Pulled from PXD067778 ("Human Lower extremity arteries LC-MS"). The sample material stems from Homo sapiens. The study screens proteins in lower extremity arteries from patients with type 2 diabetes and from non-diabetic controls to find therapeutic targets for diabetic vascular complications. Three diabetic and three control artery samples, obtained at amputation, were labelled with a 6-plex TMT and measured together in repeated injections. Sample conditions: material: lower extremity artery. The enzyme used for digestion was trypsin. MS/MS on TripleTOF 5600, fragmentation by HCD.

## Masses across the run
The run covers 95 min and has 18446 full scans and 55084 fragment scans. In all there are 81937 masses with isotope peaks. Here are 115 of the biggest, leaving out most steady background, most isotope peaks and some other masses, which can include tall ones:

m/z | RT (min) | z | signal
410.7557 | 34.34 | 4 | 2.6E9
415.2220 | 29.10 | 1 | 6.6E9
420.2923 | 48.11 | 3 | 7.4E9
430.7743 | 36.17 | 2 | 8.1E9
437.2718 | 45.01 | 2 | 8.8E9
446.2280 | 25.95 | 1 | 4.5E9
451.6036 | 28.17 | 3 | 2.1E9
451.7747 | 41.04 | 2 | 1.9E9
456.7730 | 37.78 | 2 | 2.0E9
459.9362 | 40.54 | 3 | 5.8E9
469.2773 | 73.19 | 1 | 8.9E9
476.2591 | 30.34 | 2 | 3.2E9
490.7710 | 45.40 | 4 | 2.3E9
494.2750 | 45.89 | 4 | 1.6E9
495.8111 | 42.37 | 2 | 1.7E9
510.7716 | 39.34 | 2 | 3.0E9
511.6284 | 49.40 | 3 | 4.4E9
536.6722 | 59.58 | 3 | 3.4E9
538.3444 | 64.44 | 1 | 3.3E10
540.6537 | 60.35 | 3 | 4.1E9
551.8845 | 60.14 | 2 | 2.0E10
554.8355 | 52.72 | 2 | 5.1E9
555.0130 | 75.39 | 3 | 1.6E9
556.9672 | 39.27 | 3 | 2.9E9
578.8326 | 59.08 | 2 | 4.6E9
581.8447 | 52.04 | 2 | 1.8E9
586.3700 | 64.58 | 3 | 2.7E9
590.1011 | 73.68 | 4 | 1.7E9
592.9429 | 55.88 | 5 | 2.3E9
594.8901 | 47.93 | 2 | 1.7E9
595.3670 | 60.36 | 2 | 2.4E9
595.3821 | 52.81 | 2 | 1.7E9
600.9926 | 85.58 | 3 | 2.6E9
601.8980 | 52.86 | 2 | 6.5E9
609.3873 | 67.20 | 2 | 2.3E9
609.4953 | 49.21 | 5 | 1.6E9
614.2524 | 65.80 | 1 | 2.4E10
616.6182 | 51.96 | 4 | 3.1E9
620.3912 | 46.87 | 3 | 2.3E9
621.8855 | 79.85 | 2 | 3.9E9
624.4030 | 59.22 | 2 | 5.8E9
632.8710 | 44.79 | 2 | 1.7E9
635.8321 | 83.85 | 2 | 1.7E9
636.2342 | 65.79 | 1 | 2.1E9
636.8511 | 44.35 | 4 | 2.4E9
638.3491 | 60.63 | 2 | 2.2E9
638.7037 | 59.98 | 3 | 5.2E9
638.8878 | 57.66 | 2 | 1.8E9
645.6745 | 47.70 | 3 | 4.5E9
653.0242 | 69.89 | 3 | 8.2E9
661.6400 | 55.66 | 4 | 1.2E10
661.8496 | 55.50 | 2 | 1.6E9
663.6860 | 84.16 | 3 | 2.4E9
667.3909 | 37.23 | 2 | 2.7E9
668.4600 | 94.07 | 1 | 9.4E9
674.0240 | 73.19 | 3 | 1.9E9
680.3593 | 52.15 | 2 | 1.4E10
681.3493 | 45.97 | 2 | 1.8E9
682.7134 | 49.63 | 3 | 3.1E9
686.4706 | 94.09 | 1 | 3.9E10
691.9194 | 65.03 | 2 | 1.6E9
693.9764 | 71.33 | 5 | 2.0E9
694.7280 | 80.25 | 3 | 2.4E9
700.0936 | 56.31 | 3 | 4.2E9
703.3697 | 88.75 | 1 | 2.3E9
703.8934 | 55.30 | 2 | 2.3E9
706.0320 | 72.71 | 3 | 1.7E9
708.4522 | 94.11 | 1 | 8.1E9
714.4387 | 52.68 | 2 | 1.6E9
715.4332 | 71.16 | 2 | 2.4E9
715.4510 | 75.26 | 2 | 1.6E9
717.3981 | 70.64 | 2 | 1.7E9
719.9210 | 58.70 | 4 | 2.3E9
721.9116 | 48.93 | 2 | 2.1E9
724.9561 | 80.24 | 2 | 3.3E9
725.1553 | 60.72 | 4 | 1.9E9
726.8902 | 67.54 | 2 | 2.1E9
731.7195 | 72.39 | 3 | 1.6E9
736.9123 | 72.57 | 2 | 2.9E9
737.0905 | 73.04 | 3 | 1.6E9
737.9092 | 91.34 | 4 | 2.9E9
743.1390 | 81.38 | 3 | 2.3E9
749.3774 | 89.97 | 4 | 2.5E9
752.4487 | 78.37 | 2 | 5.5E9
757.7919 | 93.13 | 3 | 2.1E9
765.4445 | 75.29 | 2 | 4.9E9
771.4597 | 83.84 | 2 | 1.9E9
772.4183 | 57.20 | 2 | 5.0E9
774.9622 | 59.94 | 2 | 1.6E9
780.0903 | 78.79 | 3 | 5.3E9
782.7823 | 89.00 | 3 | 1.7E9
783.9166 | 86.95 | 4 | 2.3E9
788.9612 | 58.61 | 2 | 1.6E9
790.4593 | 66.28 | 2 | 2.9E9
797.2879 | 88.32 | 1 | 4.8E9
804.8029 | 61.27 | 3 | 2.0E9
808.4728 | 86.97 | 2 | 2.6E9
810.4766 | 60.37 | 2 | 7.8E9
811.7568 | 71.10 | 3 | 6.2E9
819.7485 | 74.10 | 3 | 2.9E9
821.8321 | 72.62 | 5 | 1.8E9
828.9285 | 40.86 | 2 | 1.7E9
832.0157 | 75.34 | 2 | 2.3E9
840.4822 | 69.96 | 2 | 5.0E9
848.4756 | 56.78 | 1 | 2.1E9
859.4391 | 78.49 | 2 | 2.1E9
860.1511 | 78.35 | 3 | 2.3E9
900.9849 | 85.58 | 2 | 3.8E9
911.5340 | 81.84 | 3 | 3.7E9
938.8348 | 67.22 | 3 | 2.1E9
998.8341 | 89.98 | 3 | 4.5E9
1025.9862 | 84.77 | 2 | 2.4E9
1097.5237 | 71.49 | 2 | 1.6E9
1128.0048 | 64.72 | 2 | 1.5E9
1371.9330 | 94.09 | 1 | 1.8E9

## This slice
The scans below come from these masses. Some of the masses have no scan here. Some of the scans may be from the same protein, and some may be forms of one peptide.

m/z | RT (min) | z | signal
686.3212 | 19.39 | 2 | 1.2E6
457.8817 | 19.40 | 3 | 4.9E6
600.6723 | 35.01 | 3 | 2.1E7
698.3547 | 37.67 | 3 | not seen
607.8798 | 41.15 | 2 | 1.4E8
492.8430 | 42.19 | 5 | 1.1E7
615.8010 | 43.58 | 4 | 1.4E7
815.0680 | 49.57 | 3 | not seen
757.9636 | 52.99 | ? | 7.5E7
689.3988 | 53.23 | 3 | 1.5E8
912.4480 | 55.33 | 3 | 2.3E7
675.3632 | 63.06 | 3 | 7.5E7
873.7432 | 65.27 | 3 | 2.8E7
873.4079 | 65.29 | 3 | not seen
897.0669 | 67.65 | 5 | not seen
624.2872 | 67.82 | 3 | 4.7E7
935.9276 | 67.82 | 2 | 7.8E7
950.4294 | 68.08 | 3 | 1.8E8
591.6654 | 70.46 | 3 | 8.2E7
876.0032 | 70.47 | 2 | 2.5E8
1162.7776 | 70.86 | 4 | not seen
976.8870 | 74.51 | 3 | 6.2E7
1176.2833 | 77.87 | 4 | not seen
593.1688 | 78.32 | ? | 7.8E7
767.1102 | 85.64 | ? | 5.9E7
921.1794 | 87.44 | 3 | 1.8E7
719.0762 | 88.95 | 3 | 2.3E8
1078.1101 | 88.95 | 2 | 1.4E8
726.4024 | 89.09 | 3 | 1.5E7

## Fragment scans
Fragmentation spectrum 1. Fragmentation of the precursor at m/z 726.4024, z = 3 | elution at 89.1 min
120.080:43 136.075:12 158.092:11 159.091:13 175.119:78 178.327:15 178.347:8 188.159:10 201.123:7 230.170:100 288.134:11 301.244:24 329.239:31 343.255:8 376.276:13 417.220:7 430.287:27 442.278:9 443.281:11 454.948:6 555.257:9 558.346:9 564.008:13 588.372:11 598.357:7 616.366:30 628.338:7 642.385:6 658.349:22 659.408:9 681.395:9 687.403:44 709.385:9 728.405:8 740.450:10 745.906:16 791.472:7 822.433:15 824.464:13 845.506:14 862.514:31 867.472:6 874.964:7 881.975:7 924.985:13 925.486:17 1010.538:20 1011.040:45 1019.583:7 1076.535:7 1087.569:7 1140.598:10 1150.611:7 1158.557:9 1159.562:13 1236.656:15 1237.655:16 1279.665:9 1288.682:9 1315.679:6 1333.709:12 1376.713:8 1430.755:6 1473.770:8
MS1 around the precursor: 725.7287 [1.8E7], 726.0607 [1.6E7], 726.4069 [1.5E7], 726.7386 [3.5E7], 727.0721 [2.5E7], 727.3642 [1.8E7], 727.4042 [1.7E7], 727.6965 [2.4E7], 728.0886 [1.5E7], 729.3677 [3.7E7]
Interpretation: (tmt)-VTWAPPPSIDLTNFLVR with a sodium ion in place of a proton (+21.982 Da); the site is not settled
Estimated confidence: 40%
From: Fibronectin (FN1, P02751), if the peptide is right
What each peak is: 230.170: intact tag, 175.119: y1, 687.403: b4, 120.080: immonium F, 329.239: b1, 862.514: y7, 616.366: b3, 430.287: b2, 301.244: a1, 925.486: y16(2+)+i, 745.906: y13(2+), 924.985: y16(2+), 159.091: immonium W, 588.372: a3, 288.134: int(TW), 158.092: y1-NH3, 659.408: a4, 1279.665: y11-NH3, 1473.770: y13-NH3, 1376.713: y12-NH3, 598.357: b3-H2O, 201.123: int(SI), 1315.679: b10

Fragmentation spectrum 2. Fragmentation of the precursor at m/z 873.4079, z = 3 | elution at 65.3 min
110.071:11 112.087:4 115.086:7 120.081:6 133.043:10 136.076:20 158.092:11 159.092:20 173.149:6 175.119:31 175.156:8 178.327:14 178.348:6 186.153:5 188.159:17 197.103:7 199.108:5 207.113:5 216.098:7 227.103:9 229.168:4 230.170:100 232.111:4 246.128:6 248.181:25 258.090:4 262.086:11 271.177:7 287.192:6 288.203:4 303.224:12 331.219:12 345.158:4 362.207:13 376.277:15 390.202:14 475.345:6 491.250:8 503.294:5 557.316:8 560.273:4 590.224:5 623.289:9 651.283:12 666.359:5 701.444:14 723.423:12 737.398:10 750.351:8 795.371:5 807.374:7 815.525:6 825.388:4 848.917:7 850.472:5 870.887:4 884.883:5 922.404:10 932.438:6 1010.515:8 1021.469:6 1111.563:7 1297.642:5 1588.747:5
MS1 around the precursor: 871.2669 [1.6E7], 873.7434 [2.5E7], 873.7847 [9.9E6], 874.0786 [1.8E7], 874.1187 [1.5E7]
Interpretation: (tmt)-C(cam)TC(cam)VGN(deam)GRGEWTC(cam)IAYSQLR
Estimated confidence: 99%
From: Fibronectin (FN1, P02751)
What each peak is: 230.170: intact tag, 175.119: y1, 136.076: immonium Y, 159.092: immonium W, 390.202: b1, 362.207: a1, 651.283: b3, 158.092: y1-NH3, 133.043: immonium C(cam), 922.404: b6, 737.398: y6, 623.289: a3, 491.250: b2, 750.351: b4, 1010.515: y8, 1111.563: y9, 271.177: y2-NH3, 807.374: b5, 848.917: y14(2+), 1297.642: y10, 503.294: y4, 850.472: y7, 884.883: b13(2+), 666.359: y5, 112.087: immonium R-NH3, 345.158: int(C(cam)IA), 288.203: y2

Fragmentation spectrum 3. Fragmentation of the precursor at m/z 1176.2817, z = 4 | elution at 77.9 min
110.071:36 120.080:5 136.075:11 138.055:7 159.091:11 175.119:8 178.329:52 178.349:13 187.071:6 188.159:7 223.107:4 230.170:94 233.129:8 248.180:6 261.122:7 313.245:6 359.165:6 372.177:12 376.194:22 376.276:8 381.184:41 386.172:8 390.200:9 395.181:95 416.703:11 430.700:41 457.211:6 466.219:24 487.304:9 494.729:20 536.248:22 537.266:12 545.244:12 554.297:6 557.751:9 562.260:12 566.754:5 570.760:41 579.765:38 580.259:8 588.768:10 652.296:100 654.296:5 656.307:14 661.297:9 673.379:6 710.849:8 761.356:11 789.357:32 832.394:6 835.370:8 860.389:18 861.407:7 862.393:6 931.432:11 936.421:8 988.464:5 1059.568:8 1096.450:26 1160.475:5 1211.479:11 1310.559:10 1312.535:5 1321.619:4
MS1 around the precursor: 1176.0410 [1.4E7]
Interpretation: (tmt)-C(cam)FDHAAGTSYVVGETWEK(tmt)PYQ(deam)GWMMVDC(cam)TC(cam)LGEGSGR with an M+1 precursor
Estimated confidence: 50%
Other contenders: (tmt)-C(cam)FDHAAGTSYVVGETWEK(tmt)PYQGWMMVDC(cam)TC(cam)LGEGSGR with an M+2 precursor 40%
From: Fibronectin (FN1, P02751)
What each peak is, assuming the first: 652.296: b3, 395.181: b4(2+), 230.170: intact tag, 430.700: b5(2+), 579.765: b9-H2O(2+), 110.071: immonium H, 789.357: b4, 1096.450: y10, 466.219: b6(2+), 376.194: y4, 536.248: b8-H2O(2+), 494.729: b7(2+), 860.389: b5, 537.266: b2, 562.260: y6, 159.091: immonium W, 761.356: a4, 136.075: immonium Y, 931.432: b6, 1211.479: y11, 588.768: b9(2+), 1310.559: y12, 661.297: b10-H2O(2+), 390.200: b1, 487.304: int(EK(tmt)), 175.119: y1, 835.370: y8, 386.172: b4-H2O(2+), 936.421: y9, 233.129: int(PY-CO), 261.122: int(PY), 457.211: b6-H2O(2+), 187.071: int(GE), 359.165: y4-NH3, 862.393: b14(2+), 832.394: a5, 120.080: immonium F

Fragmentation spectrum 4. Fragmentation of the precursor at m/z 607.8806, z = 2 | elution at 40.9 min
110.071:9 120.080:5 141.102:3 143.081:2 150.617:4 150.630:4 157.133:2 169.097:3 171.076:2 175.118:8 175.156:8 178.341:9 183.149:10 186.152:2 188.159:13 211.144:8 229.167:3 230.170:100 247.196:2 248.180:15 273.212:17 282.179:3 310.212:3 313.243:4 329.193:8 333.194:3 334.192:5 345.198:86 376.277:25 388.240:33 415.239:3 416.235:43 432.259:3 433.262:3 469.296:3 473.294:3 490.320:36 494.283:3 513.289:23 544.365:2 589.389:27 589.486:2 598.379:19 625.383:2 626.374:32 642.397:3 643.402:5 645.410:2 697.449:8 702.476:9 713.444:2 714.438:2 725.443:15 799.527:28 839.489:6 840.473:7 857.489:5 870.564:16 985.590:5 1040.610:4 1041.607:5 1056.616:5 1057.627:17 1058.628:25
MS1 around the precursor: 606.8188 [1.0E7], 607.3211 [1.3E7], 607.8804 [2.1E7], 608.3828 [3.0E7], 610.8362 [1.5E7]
Interpretation: (tmt)-DAPIVNK(tmt)
Estimated confidence: 99%
From: Fibronectin (FN1, P02751)
What each peak is: 230.170: intact tag, 345.198: b1, 416.235: b2, 490.320: y2, 388.240: a2, 626.374: b4, 799.527: y5, 589.389: y3, 376.277: y1, 513.289: b3, 598.379: a4, 870.564: y6, 725.443: b5, 183.149: int(PI-CO), 702.476: y4, 211.144: int(PI), 697.449: a5, 839.489: b6, 310.212: int(PIV), 473.294: y2-NH3, 169.097: int(AP), 141.102: int(AP-CO)

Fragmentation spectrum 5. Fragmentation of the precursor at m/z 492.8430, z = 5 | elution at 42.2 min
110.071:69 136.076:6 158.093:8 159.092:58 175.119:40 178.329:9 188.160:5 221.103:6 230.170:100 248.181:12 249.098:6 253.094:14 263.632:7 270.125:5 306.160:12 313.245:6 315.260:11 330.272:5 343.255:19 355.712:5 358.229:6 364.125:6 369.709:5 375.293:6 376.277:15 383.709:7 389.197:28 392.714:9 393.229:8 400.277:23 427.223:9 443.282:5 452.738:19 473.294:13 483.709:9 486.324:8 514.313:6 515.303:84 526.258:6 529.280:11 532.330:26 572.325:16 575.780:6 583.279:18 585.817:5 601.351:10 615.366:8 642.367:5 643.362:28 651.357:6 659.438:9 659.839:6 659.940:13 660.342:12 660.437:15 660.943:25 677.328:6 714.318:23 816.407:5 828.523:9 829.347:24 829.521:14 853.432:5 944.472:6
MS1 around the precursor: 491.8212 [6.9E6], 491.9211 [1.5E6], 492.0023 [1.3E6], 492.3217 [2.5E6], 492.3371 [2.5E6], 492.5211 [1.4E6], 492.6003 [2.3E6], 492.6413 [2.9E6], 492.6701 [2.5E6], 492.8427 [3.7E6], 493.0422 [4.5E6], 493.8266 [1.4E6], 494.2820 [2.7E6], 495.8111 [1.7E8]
Interpretation: (tmt)-IGDQWDK(tmt)QHDM(ox)GHMMR with an M+1 precursor
Estimated confidence: 70%
Other contenders: (tmt)-IGDQWDK(tmt)QHDMGHM(ox)MR with an M+1 precursor 25%
From: Fibronectin (FN1, P02751)
What each peak is, assuming the first: 230.170: intact tag, 515.303: b3, 110.071: immonium H, 159.092: immonium W, 175.119: y1, 643.362: b4, 829.347: y7-CH4SO, 714.318: y6-CH4SO, 400.277: b2, 343.255: b1, 306.160: y2, 315.260: a1, 601.351: int(DK(tmt)Q), 158.093: y1-NH3, 615.366: a4, 944.472: b6, 642.367: b7-H2O(2+)

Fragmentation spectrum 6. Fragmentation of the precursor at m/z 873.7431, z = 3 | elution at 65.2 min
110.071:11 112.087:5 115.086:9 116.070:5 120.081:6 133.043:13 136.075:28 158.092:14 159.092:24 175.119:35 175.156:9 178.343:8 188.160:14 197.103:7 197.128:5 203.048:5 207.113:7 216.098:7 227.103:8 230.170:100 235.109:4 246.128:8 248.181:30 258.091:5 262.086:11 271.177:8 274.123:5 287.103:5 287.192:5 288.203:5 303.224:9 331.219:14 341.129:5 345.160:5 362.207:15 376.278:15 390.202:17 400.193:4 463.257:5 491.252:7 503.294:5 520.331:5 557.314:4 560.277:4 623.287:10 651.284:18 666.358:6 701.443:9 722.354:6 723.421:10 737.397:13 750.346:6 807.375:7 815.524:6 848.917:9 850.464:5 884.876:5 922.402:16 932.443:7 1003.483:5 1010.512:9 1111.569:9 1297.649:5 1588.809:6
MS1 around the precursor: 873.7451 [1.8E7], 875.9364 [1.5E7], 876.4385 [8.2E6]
Interpretation: (tmt)-C(cam)TC(cam)VGN(deam)GRGEWTC(cam)IAYSQLR with an M+1 precursor
Estimated confidence: 90%
From: Fibronectin (FN1, P02751)
What each peak is: 230.170: intact tag, 175.119: y1, 136.075: immonium Y, 159.092: immonium W, 651.284: b3, 390.202: b1, 922.402: b6, 362.207: a1, 158.092: y1-NH3, 737.397: y6, 133.043: immonium C(cam), 262.086: int(TC(cam)), 623.287: a3, 848.917: y14(2+), 1010.512: y8, 1111.569: y9, 246.128: int(C(cam)I-CO), 271.177: y2-NH3, 207.113: int(AY-CO), 807.375: b5, 491.252: b2, 216.098: int(SQ), 750.346: b4, 722.354: a4, 666.358: y5, 503.294: y4, 884.876: b13(2+), 274.123: int(C(cam)I), 112.087: immonium R-NH3, 1297.649: y10, 463.257: a2, 345.160: int(C(cam)IA), 288.203: y2, 235.109: int(AY), 400.193: int(GRGE)

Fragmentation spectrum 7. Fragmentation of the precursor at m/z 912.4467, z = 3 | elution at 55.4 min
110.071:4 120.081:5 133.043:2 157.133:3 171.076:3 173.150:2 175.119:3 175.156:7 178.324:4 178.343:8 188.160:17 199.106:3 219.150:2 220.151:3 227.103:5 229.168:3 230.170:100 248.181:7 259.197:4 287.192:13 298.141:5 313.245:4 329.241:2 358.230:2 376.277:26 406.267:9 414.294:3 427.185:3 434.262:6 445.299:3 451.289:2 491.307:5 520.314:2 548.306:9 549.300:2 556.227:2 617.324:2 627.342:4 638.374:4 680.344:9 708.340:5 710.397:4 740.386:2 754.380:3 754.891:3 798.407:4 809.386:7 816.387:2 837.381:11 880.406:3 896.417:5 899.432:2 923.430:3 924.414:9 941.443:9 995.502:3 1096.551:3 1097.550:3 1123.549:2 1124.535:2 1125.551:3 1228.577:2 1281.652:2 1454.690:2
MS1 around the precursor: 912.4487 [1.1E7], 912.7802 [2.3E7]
Interpretation: (tmt)-GFNC(cam)ESK(tmt)PEAEETC(cam)FDK(tmt)
Estimated confidence: 99%
From: Fibronectin (FN1, P02751)
What each peak is: 230.170: intact tag, 376.277: y1, 287.192: b1, 837.381: b5, 548.306: b3, 924.414: b6, 406.267: a2, 680.344: a4, 809.386: a5, 434.262: b2, 120.081: immonium F, 298.141: int(PEA), 896.417: a6, 708.340: b4, 491.307: y2, 638.374: y3, 798.407: y4, 259.197: a1, 427.185: int(PEAE), 133.043: immonium C(cam), 520.314: a3, 1228.577: y8, 556.227: int(PEAEE)

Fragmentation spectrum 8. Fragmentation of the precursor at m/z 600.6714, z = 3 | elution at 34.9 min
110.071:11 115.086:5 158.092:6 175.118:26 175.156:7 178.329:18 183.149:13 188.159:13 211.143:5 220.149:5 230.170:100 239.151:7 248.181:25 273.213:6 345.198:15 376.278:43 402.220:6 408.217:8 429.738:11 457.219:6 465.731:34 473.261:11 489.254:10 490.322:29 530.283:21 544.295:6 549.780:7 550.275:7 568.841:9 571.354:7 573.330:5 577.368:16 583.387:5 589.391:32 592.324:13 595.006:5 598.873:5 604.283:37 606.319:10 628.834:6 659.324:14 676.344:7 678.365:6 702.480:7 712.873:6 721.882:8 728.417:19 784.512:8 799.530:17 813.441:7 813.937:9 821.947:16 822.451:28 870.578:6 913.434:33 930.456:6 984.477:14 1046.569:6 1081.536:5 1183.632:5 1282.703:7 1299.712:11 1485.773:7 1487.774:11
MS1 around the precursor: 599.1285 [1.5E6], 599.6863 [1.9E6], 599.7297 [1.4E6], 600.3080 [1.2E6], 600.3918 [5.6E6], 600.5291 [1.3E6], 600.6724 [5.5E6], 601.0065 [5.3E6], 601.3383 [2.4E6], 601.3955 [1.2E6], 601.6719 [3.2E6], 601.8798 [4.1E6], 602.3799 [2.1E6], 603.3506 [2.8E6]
Relative to scan 4, the neutral mass is about 585.25 Da heavier. Shared peaks include that scan's b1, y1, y2, y3, y4, y5 and y6.
Interpretation: (tmt)-DGQERDAPIVNK(tmt)
Estimated confidence: 99%
From: Fibronectin (FN1, P02751)
What each peak is: 230.170: intact tag, 376.278: y1, 465.731: b6(2+), 913.434: b6-NH3, 589.391: y3, 490.322: y2, 530.283: b3, 728.417: y11(2+), 799.530: y5, 345.198: b1, 659.324: b4, 984.477: b7-NH3, 606.319: b9(2+), 408.217: b5(2+), 549.780: b8(2+), 571.354: y8(2+), 702.480: y4, 457.219: b6-NH3(2+), 712.873: b11(2+), 402.220: b2, 870.578: y6, 930.456: b6, 1081.536: b8-NH3, 595.006: prec-NH3(3+)

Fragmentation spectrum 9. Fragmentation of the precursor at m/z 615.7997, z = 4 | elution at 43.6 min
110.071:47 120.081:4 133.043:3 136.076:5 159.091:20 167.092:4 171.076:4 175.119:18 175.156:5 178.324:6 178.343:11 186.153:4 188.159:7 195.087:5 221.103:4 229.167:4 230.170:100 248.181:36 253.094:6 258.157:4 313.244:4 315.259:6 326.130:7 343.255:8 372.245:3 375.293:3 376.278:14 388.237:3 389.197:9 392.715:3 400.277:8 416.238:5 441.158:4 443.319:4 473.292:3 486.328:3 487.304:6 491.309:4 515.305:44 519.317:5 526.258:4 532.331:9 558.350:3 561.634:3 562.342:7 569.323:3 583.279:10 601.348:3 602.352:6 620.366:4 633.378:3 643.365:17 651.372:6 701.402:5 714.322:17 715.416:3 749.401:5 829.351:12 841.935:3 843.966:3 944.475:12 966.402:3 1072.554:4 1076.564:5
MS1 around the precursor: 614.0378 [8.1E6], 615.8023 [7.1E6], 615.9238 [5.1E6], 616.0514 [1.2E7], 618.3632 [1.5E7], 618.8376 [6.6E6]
Interpretation: (tmt)-IGDQWDK(tmt)QHDM(ox)GHMMR with an M+1 precursor
Estimated confidence: 25%
Other contenders: (tmt)-IGDQWDK(tmt)QHDMGHM(ox)MR with an M+1 precursor 15%; (tmt)-IGDQWDK(tmt)QHDMGHMM(ox)R with an M+1 precursor 15%
From: Fibronectin (FN1, P02751), if the peptide is right
What each peak is, assuming the first: 230.170: intact tag, 110.071: immonium H, 515.305: b3, 159.091: immonium W, 175.119: y1, 643.365: b4, 714.322: y6-CH4SO, 944.475: b6, 829.351: y7-CH4SO, 343.255: b1, 400.277: b2, 326.130: int(GHM), 651.372: b7(2+), 315.259: a1, 487.304: a3, 966.402: y8-CH4SO

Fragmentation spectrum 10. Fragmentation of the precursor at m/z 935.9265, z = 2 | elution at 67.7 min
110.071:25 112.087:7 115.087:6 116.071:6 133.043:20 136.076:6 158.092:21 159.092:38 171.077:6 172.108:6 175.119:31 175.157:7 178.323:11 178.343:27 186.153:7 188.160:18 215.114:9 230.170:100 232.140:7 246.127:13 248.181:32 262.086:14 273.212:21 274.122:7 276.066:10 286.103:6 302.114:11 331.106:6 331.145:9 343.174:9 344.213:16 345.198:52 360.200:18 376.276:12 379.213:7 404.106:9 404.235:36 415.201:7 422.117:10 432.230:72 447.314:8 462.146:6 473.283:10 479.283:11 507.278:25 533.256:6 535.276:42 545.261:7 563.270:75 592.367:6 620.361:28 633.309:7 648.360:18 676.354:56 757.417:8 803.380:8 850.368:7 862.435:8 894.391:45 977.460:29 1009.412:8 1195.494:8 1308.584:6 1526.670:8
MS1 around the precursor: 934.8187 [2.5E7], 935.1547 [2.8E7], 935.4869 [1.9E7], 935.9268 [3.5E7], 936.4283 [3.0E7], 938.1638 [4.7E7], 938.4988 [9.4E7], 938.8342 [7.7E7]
Interpretation: (tmt)-DSMIWDC(cam)TC(cam)IGAGR
Estimated confidence: 99%
From: Fibronectin (FN1, P02751)
What each peak is: 230.170: intact tag, 563.270: b3, 432.230: b2, 676.354: b4, 345.198: b1, 894.391: y8, 535.276: a3, 159.092: immonium W, 404.235: a2, 175.119: y1, 977.460: b6, 158.092: y1-NH3, 133.043: immonium C(cam), 648.360: a4, 360.200: y4, 262.086: int(C(cam)T), 246.127: int(C(cam)I-CO), 302.114: int(WD), 422.117: int(C(cam)TC(cam)), 276.066: int(DC(cam)), 473.283: y5, 343.174: y4-NH3, 215.114: y2-NH3, 331.145: int(C(cam)IG), 404.106: int(C(cam)TC(cam)-H2O), 1195.494: y10, 862.435: b5, 1009.412: y9, 232.140: y2, 415.201: int(IWD), 274.122: int(C(cam)I), 112.087: immonium R-NH3, 633.309: y6, 545.261: b3-H2O, 462.146: int(WDC(cam)), 1308.584: y11

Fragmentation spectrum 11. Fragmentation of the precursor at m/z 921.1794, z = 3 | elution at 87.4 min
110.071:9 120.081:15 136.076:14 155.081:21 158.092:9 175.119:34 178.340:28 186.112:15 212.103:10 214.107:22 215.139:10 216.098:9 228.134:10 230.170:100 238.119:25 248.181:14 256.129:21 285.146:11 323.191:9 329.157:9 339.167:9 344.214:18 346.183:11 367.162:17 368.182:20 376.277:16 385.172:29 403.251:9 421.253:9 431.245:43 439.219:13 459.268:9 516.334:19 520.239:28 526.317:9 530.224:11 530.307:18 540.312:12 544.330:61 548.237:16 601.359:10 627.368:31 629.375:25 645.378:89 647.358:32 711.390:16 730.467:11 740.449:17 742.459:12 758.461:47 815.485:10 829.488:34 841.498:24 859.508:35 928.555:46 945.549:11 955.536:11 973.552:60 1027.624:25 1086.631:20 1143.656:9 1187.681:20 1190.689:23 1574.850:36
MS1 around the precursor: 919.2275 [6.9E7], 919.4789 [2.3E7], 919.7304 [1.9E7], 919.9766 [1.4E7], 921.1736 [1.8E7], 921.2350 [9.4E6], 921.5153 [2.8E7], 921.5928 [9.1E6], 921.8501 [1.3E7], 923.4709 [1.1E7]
Interpretation: (tmt)-NSITLTNLTPGTEYVVSIVALNGR
Estimated confidence: 99%
From: Fibronectin (FN1, P02751)
What each peak is: 230.170: intact tag, 645.378: b4, 544.330: b3, 973.552: b7, 758.461: b5, 928.555: y9, 431.245: b2, 1574.850: y15, 859.508: b6, 175.119: y1, 829.488: y8, 627.368: b4-H2O, 385.172: int(PGTE), 1027.624: y10, 238.119: int(TPG-H2O), 629.375: y6, 841.498: b6-H2O, 1190.689: y11, 256.129: int(TPG), 155.081: int(PG), 1086.631: b8, 1187.681: b9, 516.334: a3, 344.214: b1, 530.307: y5, 740.449: b5-H2O, 548.237: int(PGTEY), 136.076: immonium Y, 742.459: y7, 346.183: y3, 730.467: a5, 955.536: b7-H2O, 215.139: int(IT), 228.134: int(NL), 216.098: int(TN), 329.157: y3-NH3, 158.092: y1-NH3, 526.317: b3-H2O, 459.268: y4, 403.251: a2

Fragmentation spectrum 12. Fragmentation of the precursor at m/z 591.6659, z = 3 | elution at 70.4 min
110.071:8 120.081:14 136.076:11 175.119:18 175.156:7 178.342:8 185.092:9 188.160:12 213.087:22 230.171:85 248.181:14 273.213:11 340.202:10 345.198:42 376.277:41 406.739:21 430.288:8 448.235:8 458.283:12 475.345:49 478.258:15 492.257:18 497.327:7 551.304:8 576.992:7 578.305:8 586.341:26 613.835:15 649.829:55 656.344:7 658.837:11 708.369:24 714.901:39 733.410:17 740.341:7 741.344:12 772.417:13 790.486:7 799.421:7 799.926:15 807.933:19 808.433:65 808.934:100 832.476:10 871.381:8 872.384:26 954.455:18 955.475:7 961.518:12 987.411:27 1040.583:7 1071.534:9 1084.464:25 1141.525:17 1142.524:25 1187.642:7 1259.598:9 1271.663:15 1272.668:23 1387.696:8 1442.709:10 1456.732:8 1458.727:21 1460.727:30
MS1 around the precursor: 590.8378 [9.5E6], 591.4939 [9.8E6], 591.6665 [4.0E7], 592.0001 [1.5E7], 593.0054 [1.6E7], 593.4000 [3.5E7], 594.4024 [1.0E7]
Interpretation: (tmt)-DLQFVEVTDVK(tmt) and a sodium ion in place of a proton (+21.982 Da), position not fixed by the fragments
Estimated confidence: 90%
From: Fibronectin (FN1, P02751)
What each peak is: 230.171: intact tag, 475.345: y2, 345.198: b1, 376.277: y1, 714.901: y10(2+), 586.341: b3, 733.410: b4, 120.081: immonium F, 458.283: b2, 832.476: b5, 430.288: a2, 790.486: y5, 1187.642: y8, 1040.583: y7

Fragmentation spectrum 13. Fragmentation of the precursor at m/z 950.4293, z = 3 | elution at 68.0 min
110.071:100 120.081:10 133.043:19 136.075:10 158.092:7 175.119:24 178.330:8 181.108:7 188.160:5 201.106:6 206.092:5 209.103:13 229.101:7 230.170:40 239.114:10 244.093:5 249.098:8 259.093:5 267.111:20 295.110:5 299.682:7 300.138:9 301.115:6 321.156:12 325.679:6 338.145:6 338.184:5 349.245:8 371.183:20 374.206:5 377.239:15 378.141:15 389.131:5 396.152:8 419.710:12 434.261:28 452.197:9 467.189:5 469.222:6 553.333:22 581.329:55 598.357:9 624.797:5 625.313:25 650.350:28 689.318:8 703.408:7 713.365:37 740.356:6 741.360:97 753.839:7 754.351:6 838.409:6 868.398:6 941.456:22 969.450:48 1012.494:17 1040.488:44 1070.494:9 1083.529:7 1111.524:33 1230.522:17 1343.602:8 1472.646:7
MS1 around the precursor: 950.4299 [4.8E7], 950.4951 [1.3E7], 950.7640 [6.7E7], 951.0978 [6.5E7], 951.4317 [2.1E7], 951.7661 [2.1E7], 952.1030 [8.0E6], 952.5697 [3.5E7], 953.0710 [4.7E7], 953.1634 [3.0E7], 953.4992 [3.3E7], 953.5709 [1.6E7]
Interpretation: (tmt)-FGFC(cam)PMAAHEEIC(cam)TTNEGVMYR
Estimated confidence: 99%
From: Fibronectin (FN1, P02751)
What each peak is: 110.071: immonium H, 741.360: b4, 581.329: b3, 969.450: b6, 1040.488: b7, 230.170: intact tag, 713.365: a4, 1111.524: b8, 434.261: b2, 625.313: y5, 175.119: y1, 553.333: a3, 941.456: a6, 267.111: int(HE), 133.043: immonium C(cam), 1230.522: y10, 1012.494: a7, 378.141: int(HEE-H2O), 377.239: b1, 209.103: int(AH), 321.156: y2-NH3, 120.081: immonium F, 239.114: int(HE-CO), 136.075: immonium Y, 300.138: int(PMA), 452.197: y3-NH3, 1070.494: y9, 396.152: int(HEE), 1343.602: y11, 349.245: a1, 689.318: b10(2+), 249.098: int(HE-H2O), 229.101: int(PM), 1083.529: a8, 1472.646: y12, 181.108: int(AH-CO), 753.839: b11(2+), 158.092: y1-NH3, 338.145: int(AHE), 754.351: y6, 838.409: b5, 201.106: int(PM-CO), 301.115: int(NEG), 868.398: y7, 469.222: y3, 244.093: int(NE), 259.093: int(EE), 295.110: int(MY), 624.797: b9(2+), 467.189: int(AHEE), 338.184: y2, 389.131: int(C(cam)PM)

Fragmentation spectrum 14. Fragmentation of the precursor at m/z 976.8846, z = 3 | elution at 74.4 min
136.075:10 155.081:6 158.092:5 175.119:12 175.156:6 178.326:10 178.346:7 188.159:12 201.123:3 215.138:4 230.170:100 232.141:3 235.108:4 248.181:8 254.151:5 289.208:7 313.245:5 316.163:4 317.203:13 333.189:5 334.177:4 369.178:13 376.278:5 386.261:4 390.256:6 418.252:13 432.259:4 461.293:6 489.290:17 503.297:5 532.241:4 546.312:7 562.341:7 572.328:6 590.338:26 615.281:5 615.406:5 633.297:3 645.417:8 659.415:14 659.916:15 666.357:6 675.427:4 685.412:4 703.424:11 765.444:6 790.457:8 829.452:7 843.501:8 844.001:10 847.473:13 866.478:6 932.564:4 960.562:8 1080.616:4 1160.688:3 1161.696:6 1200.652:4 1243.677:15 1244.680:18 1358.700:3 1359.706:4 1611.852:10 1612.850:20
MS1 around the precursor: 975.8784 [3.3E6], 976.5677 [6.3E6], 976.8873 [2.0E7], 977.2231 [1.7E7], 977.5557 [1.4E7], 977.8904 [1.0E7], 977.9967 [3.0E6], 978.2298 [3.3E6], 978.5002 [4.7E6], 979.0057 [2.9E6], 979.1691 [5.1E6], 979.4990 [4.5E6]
Interpretation: (tmt)-STATISGLK(tmt)PGVDYTITVYAVTGR
Estimated confidence: 99%
From: Fibronectin (FN1, P02751)
What each peak is: 230.170: intact tag, 590.338: b4, 1612.850: y15+i, 1244.680: y11+i, 489.290: b3, 659.916: b9(2+)+i, 1243.677: y11, 659.415: b9(2+), 317.203: b1, 847.473: b7, 369.178: int(PGVD), 418.252: b2, 175.119: y1, 703.424: b5, 1611.852: y15, 136.075: immonium Y, 844.001: b13(2+)+i, 843.501: b13(2+), 790.457: b6, 960.562: b8, 289.208: a1, 562.341: a4, 866.478: y8, 666.357: y6, 572.328: b4-H2O, 461.293: a3, 390.256: a2, 155.081: int(PG), 158.092: y1-NH3, 333.189: y3, 615.406: int(SGLK(tmt)), 254.151: int(PGV), 503.297: y5, 1359.706: y12+i, 675.427: a5, 432.259: y4, 1080.616: y10, 316.163: y3-NH3, 685.412: b5-H2O, 932.564: a8, 334.177: int(VYA), 215.138: int(TI), 532.241: int(PGVDY), 235.108: int(YA), 201.123: int(IS), 232.141: y2, 1358.700: y12

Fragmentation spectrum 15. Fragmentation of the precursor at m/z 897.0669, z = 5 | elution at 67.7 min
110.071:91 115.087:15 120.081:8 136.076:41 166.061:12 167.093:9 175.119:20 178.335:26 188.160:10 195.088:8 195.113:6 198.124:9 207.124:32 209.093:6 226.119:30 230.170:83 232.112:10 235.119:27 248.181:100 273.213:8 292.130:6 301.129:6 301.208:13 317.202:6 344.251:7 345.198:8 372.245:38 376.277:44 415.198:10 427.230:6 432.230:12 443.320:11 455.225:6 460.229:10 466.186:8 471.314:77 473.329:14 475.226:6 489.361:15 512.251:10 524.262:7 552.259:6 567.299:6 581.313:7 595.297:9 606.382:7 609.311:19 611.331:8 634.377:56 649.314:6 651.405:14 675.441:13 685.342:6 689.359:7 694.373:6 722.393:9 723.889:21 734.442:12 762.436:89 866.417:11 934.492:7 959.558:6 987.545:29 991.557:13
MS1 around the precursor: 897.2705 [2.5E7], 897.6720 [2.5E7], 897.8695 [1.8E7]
Interpretation: (tmt)-AAVYQPQPHPQPPPYGHC(cam)VTDSGVVYSVGMQWLK(tmt)TQ
Estimated confidence: 60%
From: Fibronectin (FN1, P02751), if the peptide is right
What each peak is: 110.071: immonium H, 762.436: b5, 230.170: intact tag, 471.314: b3, 634.377: b4, 136.076: immonium Y, 372.245: b2, 987.545: b7, 723.889: b11(2+), 301.208: b1, 734.442: a5, 443.320: a3, 460.229: int(PQPH), 415.198: int(PPYG), 512.251: int(PPPYG), 611.331: b9(2+), 273.213: a1, 606.382: a4, 344.251: a2, 685.342: int(PQPHPQ), 552.259: int(PPYGH), 959.558: a7, 649.314: int(PPPYGH)

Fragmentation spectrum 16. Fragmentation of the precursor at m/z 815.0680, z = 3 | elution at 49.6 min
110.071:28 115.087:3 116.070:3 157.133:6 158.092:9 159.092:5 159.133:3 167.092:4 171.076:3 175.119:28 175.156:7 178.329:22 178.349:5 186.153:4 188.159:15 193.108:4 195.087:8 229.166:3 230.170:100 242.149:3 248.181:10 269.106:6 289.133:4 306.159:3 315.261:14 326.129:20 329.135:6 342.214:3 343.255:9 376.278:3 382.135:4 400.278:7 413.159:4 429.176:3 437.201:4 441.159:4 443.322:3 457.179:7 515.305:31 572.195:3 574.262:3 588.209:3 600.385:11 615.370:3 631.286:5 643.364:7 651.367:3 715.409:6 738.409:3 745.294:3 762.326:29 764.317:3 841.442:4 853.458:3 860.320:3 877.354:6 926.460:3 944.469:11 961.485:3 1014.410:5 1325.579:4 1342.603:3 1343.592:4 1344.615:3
Interpretation: (tmt)-IGDQWDK(tmt)QHDMGHMMR
Estimated confidence: 99%
From: Fibronectin (FN1, P02751)
What each peak is: 230.170: intact tag, 515.305: b3, 762.326: y6, 175.119: y1, 110.071: immonium H, 326.129: int(MGH), 315.261: a1, 944.469: b6, 343.255: b1, 158.092: y1-NH3, 195.087: int(GH), 643.364: b4, 400.278: b2, 877.354: y7, 715.409: b8(2+), 269.106: int(HM), 159.092: immonium W, 1014.410: y8, 631.286: y5, 167.092: int(GH-CO), 841.442: b10(2+), 441.159: int(HDMG), 437.201: y3, 289.133: y2-NH3, 306.159: y2, 738.409: int(DK(tmt)QH), 860.320: y7-NH3, 574.262: y4, 651.367: b7(2+), 745.294: y6-NH3, 926.460: b6-H2O, 615.370: a4

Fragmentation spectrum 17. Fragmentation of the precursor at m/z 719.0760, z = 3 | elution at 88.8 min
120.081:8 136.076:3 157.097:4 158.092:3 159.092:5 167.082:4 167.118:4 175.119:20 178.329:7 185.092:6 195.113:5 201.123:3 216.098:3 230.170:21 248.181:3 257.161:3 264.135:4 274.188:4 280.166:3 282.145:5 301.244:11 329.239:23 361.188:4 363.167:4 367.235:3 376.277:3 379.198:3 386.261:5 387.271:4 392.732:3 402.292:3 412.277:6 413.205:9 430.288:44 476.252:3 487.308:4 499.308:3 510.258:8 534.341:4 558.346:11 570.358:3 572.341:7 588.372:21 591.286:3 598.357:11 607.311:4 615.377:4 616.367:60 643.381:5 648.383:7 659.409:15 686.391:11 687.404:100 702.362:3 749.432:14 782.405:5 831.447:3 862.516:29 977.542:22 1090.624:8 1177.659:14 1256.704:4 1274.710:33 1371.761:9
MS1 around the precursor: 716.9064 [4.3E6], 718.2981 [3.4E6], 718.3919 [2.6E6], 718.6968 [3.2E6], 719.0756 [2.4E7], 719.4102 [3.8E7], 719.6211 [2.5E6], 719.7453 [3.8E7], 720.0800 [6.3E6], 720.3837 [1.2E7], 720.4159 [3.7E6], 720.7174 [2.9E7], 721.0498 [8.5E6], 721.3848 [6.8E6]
Interpretation: (tmt)-VTWAPPPSIDLTNFLVR
Estimated confidence: 99%
From: Fibronectin (FN1, P02751)
What each peak is: 687.404: b4, 616.367: b3, 430.288: b2, 1274.710: y11, 862.516: y7, 329.239: b1, 977.542: y8, 588.372: a3, 230.170: intact tag, 175.119: y1, 659.409: a4, 749.432: y6, 1177.659: y10, 598.357: b3-H2O, 301.244: a1, 686.391: y12(2+), 413.205: int(PSID), 1371.761: y12, 510.258: int(PPSID), 120.081: immonium F, 1090.624: y9, 648.383: y5, 412.277: b2-H2O, 185.092: int(PS), 195.113: int(PP), 282.145: int(PPS), 159.092: immonium W, 1256.704: y11-H2O, 274.188: y2, 534.341: y4, 363.167: int(TNF), 387.271: y3, 607.311: int(PPPSID), 167.118: int(PP-CO), 167.082: int(PS-H2O), 157.097: int(PS-CO), 264.135: int(PPS-H2O), 201.123: int(SI), 216.098: int(TN), 158.092: y1-NH3, 379.198: int(PPPS), 402.292: a2, 257.161: y2-NH3, 476.252: int(LTNF)

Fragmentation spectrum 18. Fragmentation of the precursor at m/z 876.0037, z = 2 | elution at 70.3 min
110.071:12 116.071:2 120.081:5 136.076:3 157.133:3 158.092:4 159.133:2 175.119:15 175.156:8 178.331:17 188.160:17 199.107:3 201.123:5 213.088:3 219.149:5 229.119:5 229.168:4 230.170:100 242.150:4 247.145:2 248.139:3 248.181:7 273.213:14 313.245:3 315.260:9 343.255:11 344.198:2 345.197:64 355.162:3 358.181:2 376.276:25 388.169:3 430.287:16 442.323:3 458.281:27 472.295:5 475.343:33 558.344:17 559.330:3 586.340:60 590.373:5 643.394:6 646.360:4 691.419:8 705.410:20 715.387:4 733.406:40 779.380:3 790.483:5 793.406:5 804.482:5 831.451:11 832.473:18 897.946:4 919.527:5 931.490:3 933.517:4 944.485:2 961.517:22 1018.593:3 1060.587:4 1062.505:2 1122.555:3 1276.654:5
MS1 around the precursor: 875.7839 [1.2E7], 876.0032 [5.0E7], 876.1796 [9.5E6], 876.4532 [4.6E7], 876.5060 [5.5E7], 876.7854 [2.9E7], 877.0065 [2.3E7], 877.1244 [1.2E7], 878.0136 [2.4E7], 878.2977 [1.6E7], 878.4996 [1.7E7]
Against scan 12, the neutral mass is about 21.98 Da lighter. Recurring here: that scan's b1, b2, b3, b4, b5, y1, y2 and y5. Shifted by that mass: scan 12's y7 to 1018.593.
Interpretation: (tmt)-DLQFVEVTDVK(tmt)
Estimated confidence: 99%
From: Fibronectin (FN1, P02751)
What each peak is: 230.170: intact tag, 345.197: b1, 586.340: b3, 733.406: b4, 475.343: y2, 458.281: b2, 376.276: y1, 961.517: b6, 705.410: a4, 832.473: b5, 558.344: a3, 430.287: a2, 691.419: y4, 201.123: int(VT), 790.483: y5, 1276.654: b9, 229.119: int(VE), 120.081: immonium F, 919.527: y6, 219.149: int(FV-CO), 590.373: y3, 804.482: a5, 1060.587: b7, 715.387: b4-H2O, 933.517: a6, 242.150: int(LQ), 1018.593: y7, 247.145: int(FV), 944.485: b6-NH3

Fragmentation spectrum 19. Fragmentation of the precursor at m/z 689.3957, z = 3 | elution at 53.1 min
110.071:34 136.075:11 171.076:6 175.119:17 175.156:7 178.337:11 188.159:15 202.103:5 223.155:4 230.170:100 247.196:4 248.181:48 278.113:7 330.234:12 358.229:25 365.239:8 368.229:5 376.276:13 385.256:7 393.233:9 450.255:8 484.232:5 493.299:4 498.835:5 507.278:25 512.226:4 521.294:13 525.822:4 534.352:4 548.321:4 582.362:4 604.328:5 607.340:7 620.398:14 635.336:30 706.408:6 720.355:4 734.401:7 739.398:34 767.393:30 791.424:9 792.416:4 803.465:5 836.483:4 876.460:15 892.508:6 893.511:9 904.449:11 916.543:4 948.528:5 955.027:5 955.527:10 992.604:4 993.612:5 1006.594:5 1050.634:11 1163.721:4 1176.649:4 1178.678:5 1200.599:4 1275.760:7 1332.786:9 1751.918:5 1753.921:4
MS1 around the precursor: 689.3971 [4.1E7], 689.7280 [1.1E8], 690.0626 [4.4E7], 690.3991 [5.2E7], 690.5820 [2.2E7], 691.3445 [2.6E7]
Interpretation: (tmt)-QYNVGPSVSK(tmt)YPLR
Estimated confidence: 99%
From: Fibronectin (FN1, P02751)
What each peak is: 230.170: intact tag, 635.336: b3, 358.229: b1, 175.119: y1, 521.294: b2, 330.234: a1, 136.075: immonium Y, 791.424: b5, 1332.786: y10, 1275.760: y9, 385.256: y3, 734.401: b4, 607.340: a3, 706.408: a4, 368.229: y3-NH3, 548.321: y4, 992.604: y6, 493.299: a2

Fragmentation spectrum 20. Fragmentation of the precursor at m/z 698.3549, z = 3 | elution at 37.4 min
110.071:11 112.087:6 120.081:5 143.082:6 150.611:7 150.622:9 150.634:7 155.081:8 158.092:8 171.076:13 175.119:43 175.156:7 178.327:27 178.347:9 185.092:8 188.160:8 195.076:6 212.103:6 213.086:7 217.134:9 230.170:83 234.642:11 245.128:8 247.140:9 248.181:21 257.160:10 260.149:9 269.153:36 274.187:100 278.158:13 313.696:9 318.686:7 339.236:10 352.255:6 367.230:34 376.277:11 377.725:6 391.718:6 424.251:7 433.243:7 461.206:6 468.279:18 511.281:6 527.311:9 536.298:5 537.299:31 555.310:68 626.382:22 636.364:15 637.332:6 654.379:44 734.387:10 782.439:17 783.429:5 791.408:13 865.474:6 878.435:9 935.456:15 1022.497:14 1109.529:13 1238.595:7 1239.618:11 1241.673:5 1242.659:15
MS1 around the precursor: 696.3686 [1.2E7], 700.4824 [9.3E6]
Interpretation: (tmt)-HTSVQTTSSGSGPFTDVR
Estimated confidence: 99%
From: Fibronectin (FN1, P02751)
What each peak is: 274.187: y2, 230.170: intact tag, 555.310: b3, 654.379: b4, 175.119: y1, 269.153: b3-H2O(2+), 367.230: b1, 537.299: b3-H2O, 626.382: a4, 468.279: b2, 782.439: b5, 636.364: b4-H2O, 935.456: y9, 1022.497: y10, 278.158: b3(2+), 1109.529: y11, 791.408: y7, 234.642: b2(2+), 110.071: immonium H, 257.160: y2-NH3, 339.236: a1, 734.387: y6, 527.311: a3, 878.435: y8, 217.134: int(PF-CO), 158.092: y1-NH3, 155.081: int(GP), 245.128: int(PF), 318.686: b4-H2O(2+), 433.243: b6-H2O(2+), 461.206: int(PFTD), 865.474: b6-H2O, 112.087: immonium R-NH3, 637.332: y5, 391.718: b5(2+), 120.081: immonium F

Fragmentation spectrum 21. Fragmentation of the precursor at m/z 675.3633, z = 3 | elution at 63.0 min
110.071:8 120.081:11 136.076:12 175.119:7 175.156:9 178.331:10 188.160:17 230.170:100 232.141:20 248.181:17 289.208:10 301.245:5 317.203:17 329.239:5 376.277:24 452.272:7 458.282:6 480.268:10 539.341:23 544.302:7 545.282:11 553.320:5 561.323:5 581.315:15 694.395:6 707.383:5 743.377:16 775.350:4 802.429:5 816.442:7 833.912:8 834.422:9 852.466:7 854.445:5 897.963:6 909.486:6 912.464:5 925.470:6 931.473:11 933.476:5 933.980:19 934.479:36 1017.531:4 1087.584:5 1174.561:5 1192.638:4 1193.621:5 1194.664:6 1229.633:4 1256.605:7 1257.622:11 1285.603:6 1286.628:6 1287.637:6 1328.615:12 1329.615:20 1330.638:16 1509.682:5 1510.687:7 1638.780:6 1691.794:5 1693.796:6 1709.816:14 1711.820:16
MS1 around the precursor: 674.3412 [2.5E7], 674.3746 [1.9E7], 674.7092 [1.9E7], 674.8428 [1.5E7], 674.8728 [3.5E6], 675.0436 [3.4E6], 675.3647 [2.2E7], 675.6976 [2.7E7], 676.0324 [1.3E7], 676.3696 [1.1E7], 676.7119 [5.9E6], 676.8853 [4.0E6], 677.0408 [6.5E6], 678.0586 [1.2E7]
Interpretation: (tmt)-SYTITGLQPGTDYK(tmt), carrying a sodium ion in place of a proton (+21.982 Da) at an undetermined site
Estimated confidence: 90%
From: Fibronectin (FN1, P02751)
What each peak is: 230.170: intact tag, 376.277: y1, 539.341: y2, 317.203: b1, 581.315: b3, 136.076: immonium Y, 931.473: y6, 289.208: a1, 480.268: b2, 834.422: y5, 452.272: a2, 852.466: b6, 694.395: b4, 854.445: y13(2+), 553.320: a3, 1229.633: y9

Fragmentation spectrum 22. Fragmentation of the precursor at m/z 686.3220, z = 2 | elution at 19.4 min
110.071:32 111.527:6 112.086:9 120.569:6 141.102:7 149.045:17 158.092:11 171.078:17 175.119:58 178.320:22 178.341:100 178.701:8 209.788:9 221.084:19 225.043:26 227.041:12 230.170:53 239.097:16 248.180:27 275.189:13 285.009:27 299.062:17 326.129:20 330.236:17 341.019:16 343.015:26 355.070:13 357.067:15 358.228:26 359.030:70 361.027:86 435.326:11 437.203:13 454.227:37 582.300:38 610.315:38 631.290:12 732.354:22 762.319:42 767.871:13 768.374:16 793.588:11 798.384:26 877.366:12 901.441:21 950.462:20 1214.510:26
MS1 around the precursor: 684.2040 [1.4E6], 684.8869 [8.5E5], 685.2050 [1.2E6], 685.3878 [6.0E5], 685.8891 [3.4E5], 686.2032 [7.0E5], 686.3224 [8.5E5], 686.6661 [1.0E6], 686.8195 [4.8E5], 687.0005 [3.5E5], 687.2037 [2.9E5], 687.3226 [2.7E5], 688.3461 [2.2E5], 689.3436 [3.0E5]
Compared with scan 16, this peptide measures about 1071.55 Da lighter. The peaks in common include scan 16's y1, y3, y5 and y6.
Interpretation: (tmt)-QHDMGHMMR
Estimated confidence: 99%
From: Fibronectin (FN1, P02751)
What each peak is: 175.119: y1, 230.170: intact tag, 762.319: y6, 610.315: b3, 110.071: immonium H, 358.228: b1, 798.384: b5, 326.129: int(MGH), 330.236: a1, 437.203: y3, 631.290: y5, 158.092: y1-NH3, 112.086: immonium R-NH3

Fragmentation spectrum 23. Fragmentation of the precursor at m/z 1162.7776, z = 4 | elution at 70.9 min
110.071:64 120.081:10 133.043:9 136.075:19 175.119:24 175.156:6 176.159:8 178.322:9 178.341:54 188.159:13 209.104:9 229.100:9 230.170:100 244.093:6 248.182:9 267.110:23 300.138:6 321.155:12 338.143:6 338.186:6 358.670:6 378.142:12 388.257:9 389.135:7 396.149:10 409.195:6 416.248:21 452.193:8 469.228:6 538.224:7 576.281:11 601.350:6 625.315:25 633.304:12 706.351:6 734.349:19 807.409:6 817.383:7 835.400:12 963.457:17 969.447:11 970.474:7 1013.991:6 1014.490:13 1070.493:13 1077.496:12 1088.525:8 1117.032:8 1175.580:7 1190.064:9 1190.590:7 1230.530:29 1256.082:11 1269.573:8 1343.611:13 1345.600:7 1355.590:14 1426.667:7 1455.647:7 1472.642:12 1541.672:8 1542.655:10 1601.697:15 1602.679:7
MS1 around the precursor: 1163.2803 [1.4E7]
Interpretation: (tmt)-WC(cam)GTTQNYDADQK(tmt)FGFC(cam)PMAAHEEIC(cam)TTNEGVMYR with an M+2 precursor
Estimated confidence: 98%
From: Fibronectin (FN1, P02751)
What each peak is: 230.170: intact tag, 110.071: immonium H, 1230.530: y10, 625.315: y5, 175.119: y1, 267.110: int(HE), 416.248: b1, 136.075: immonium Y, 734.349: b4, 963.457: b6, 1601.697: y13, 1355.590: b9, 1343.611: y11, 1070.493: y9, 1014.490: b13(2+)+i, 378.142: int(HEE-H2O), 835.400: b5, 1077.496: b7, 321.155: y2-NH3, 1472.642: y12, 633.304: b3, 969.447: y8, 576.281: b2, 120.081: immonium F, 396.149: int(HEE), 209.104: int(AH), 388.257: a1, 229.100: int(PM), 133.043: immonium C(cam), 1541.672: b11, 1269.573: b17(2+), 452.193: y3-NH3, 389.135: int(C(cam)PM), 1455.647: y12-NH3, 817.383: b5-H2O, 469.228: y3, 338.186: y2, 244.093: int(DQ), 1013.991: b13(2+), 706.351: a4, 300.138: int(PMA), 601.350: int(DQK(tmt)), 807.409: a5

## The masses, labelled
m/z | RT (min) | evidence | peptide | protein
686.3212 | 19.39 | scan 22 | (tmt)-QHDMGHMMR | FN1
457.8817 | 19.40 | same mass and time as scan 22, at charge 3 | (tmt)-QHDMGHMMR | FN1
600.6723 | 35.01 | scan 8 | (tmt)-DGQERDAPIVNK(tmt) | FN1
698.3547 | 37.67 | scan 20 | (tmt)-HTSVQTTSSGSGPFTDVR | FN1
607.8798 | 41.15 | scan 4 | (tmt)-DAPIVNK(tmt) | FN1
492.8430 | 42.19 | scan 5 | (tmt)-IGDQWDK(tmt)QHDM(ox)GHMMR with an M+1 precursor (site uncertain) | FN1
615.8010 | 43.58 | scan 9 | (tmt)-IGDQWDK(tmt)QHDM(ox)GHMMR with an M+1 precursor (only a guess) | FN1, if the peptide is right
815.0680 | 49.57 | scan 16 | (tmt)-IGDQWDK(tmt)QHDMGHMMR | FN1
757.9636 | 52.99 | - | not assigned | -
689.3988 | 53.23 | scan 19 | (tmt)-QYNVGPSVSK(tmt)YPLR | FN1
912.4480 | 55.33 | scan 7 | (tmt)-GFNC(cam)ESK(tmt)PEAEETC(cam)FDK(tmt) | FN1
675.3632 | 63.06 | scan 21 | (tmt)-SYTITGLQPGTDYK(tmt) + a sodium ion in place of a proton (+21.982 Da) (site open) | FN1
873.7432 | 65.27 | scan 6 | (tmt)-C(cam)TC(cam)VGN(deam)GRGEWTC(cam)IAYSQLR with an M+1 precursor | FN1
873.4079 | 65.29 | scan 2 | (tmt)-C(cam)TC(cam)VGN(deam)GRGEWTC(cam)IAYSQLR | FN1
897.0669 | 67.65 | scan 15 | (tmt)-AAVYQPQPHPQPPPYGHC(cam)VTDSGVVYSVGMQWLK(tmt)TQ (uncertain) | FN1, if the peptide is right
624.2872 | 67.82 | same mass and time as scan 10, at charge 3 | (tmt)-DSMIWDC(cam)TC(cam)IGAGR | FN1
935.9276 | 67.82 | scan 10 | (tmt)-DSMIWDC(cam)TC(cam)IGAGR | FN1
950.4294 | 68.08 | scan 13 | (tmt)-FGFC(cam)PMAAHEEIC(cam)TTNEGVMYR | FN1
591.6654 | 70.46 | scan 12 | (tmt)-DLQFVEVTDVK(tmt), carrying a sodium ion in place of a proton (+21.982 Da) at an undetermined site | FN1
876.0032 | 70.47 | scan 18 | (tmt)-DLQFVEVTDVK(tmt) | FN1
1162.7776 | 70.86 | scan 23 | (tmt)-WC(cam)GTTQNYDADQK(tmt)FGFC(cam)PMAAHEEIC(cam)TTNEGVMYR with an M+2 precursor | FN1
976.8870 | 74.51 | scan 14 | (tmt)-STATISGLK(tmt)PGVDYTITVYAVTGR | FN1
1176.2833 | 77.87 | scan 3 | (tmt)-C(cam)FDHAAGTSYVVGETWEK(tmt)PYQ(deam)GWMMVDC(cam)TC(cam)LGEGSGR with an M+1 precursor (uncertain) | FN1
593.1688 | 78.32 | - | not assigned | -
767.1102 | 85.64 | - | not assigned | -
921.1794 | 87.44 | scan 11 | (tmt)-NSITLTNLTPGTEYVVSIVALNGR | FN1
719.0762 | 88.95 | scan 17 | (tmt)-VTWAPPPSIDLTNFLVR | FN1
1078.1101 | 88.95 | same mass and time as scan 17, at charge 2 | (tmt)-VTWAPPPSIDLTNFLVR | FN1
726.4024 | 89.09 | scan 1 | (tmt)-VTWAPPPSIDLTNFLVR with a sodium ion in place of a proton (+21.982 Da); the site is not settled (only a guess) | FN1, if the peptide is right

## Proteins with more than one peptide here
- Scans 2, 3, 4, 5, 6, 7, 8, 10, 11, 12, 13, 14, 16, 17, 18, 19, 20, 21, 22 and 23: 17 peptides of Fibronectin (FN1, P02751). These scans cover residues 84-100, 117-130, 186-222, 273-290, 445-515, 912-922, 1041-1054, 1158-1169, 1376-1392, 1502-1525, 1592-1615 and 1958-1971 of its 2477 residues. Scans 1, 9 and 15 may belong here too.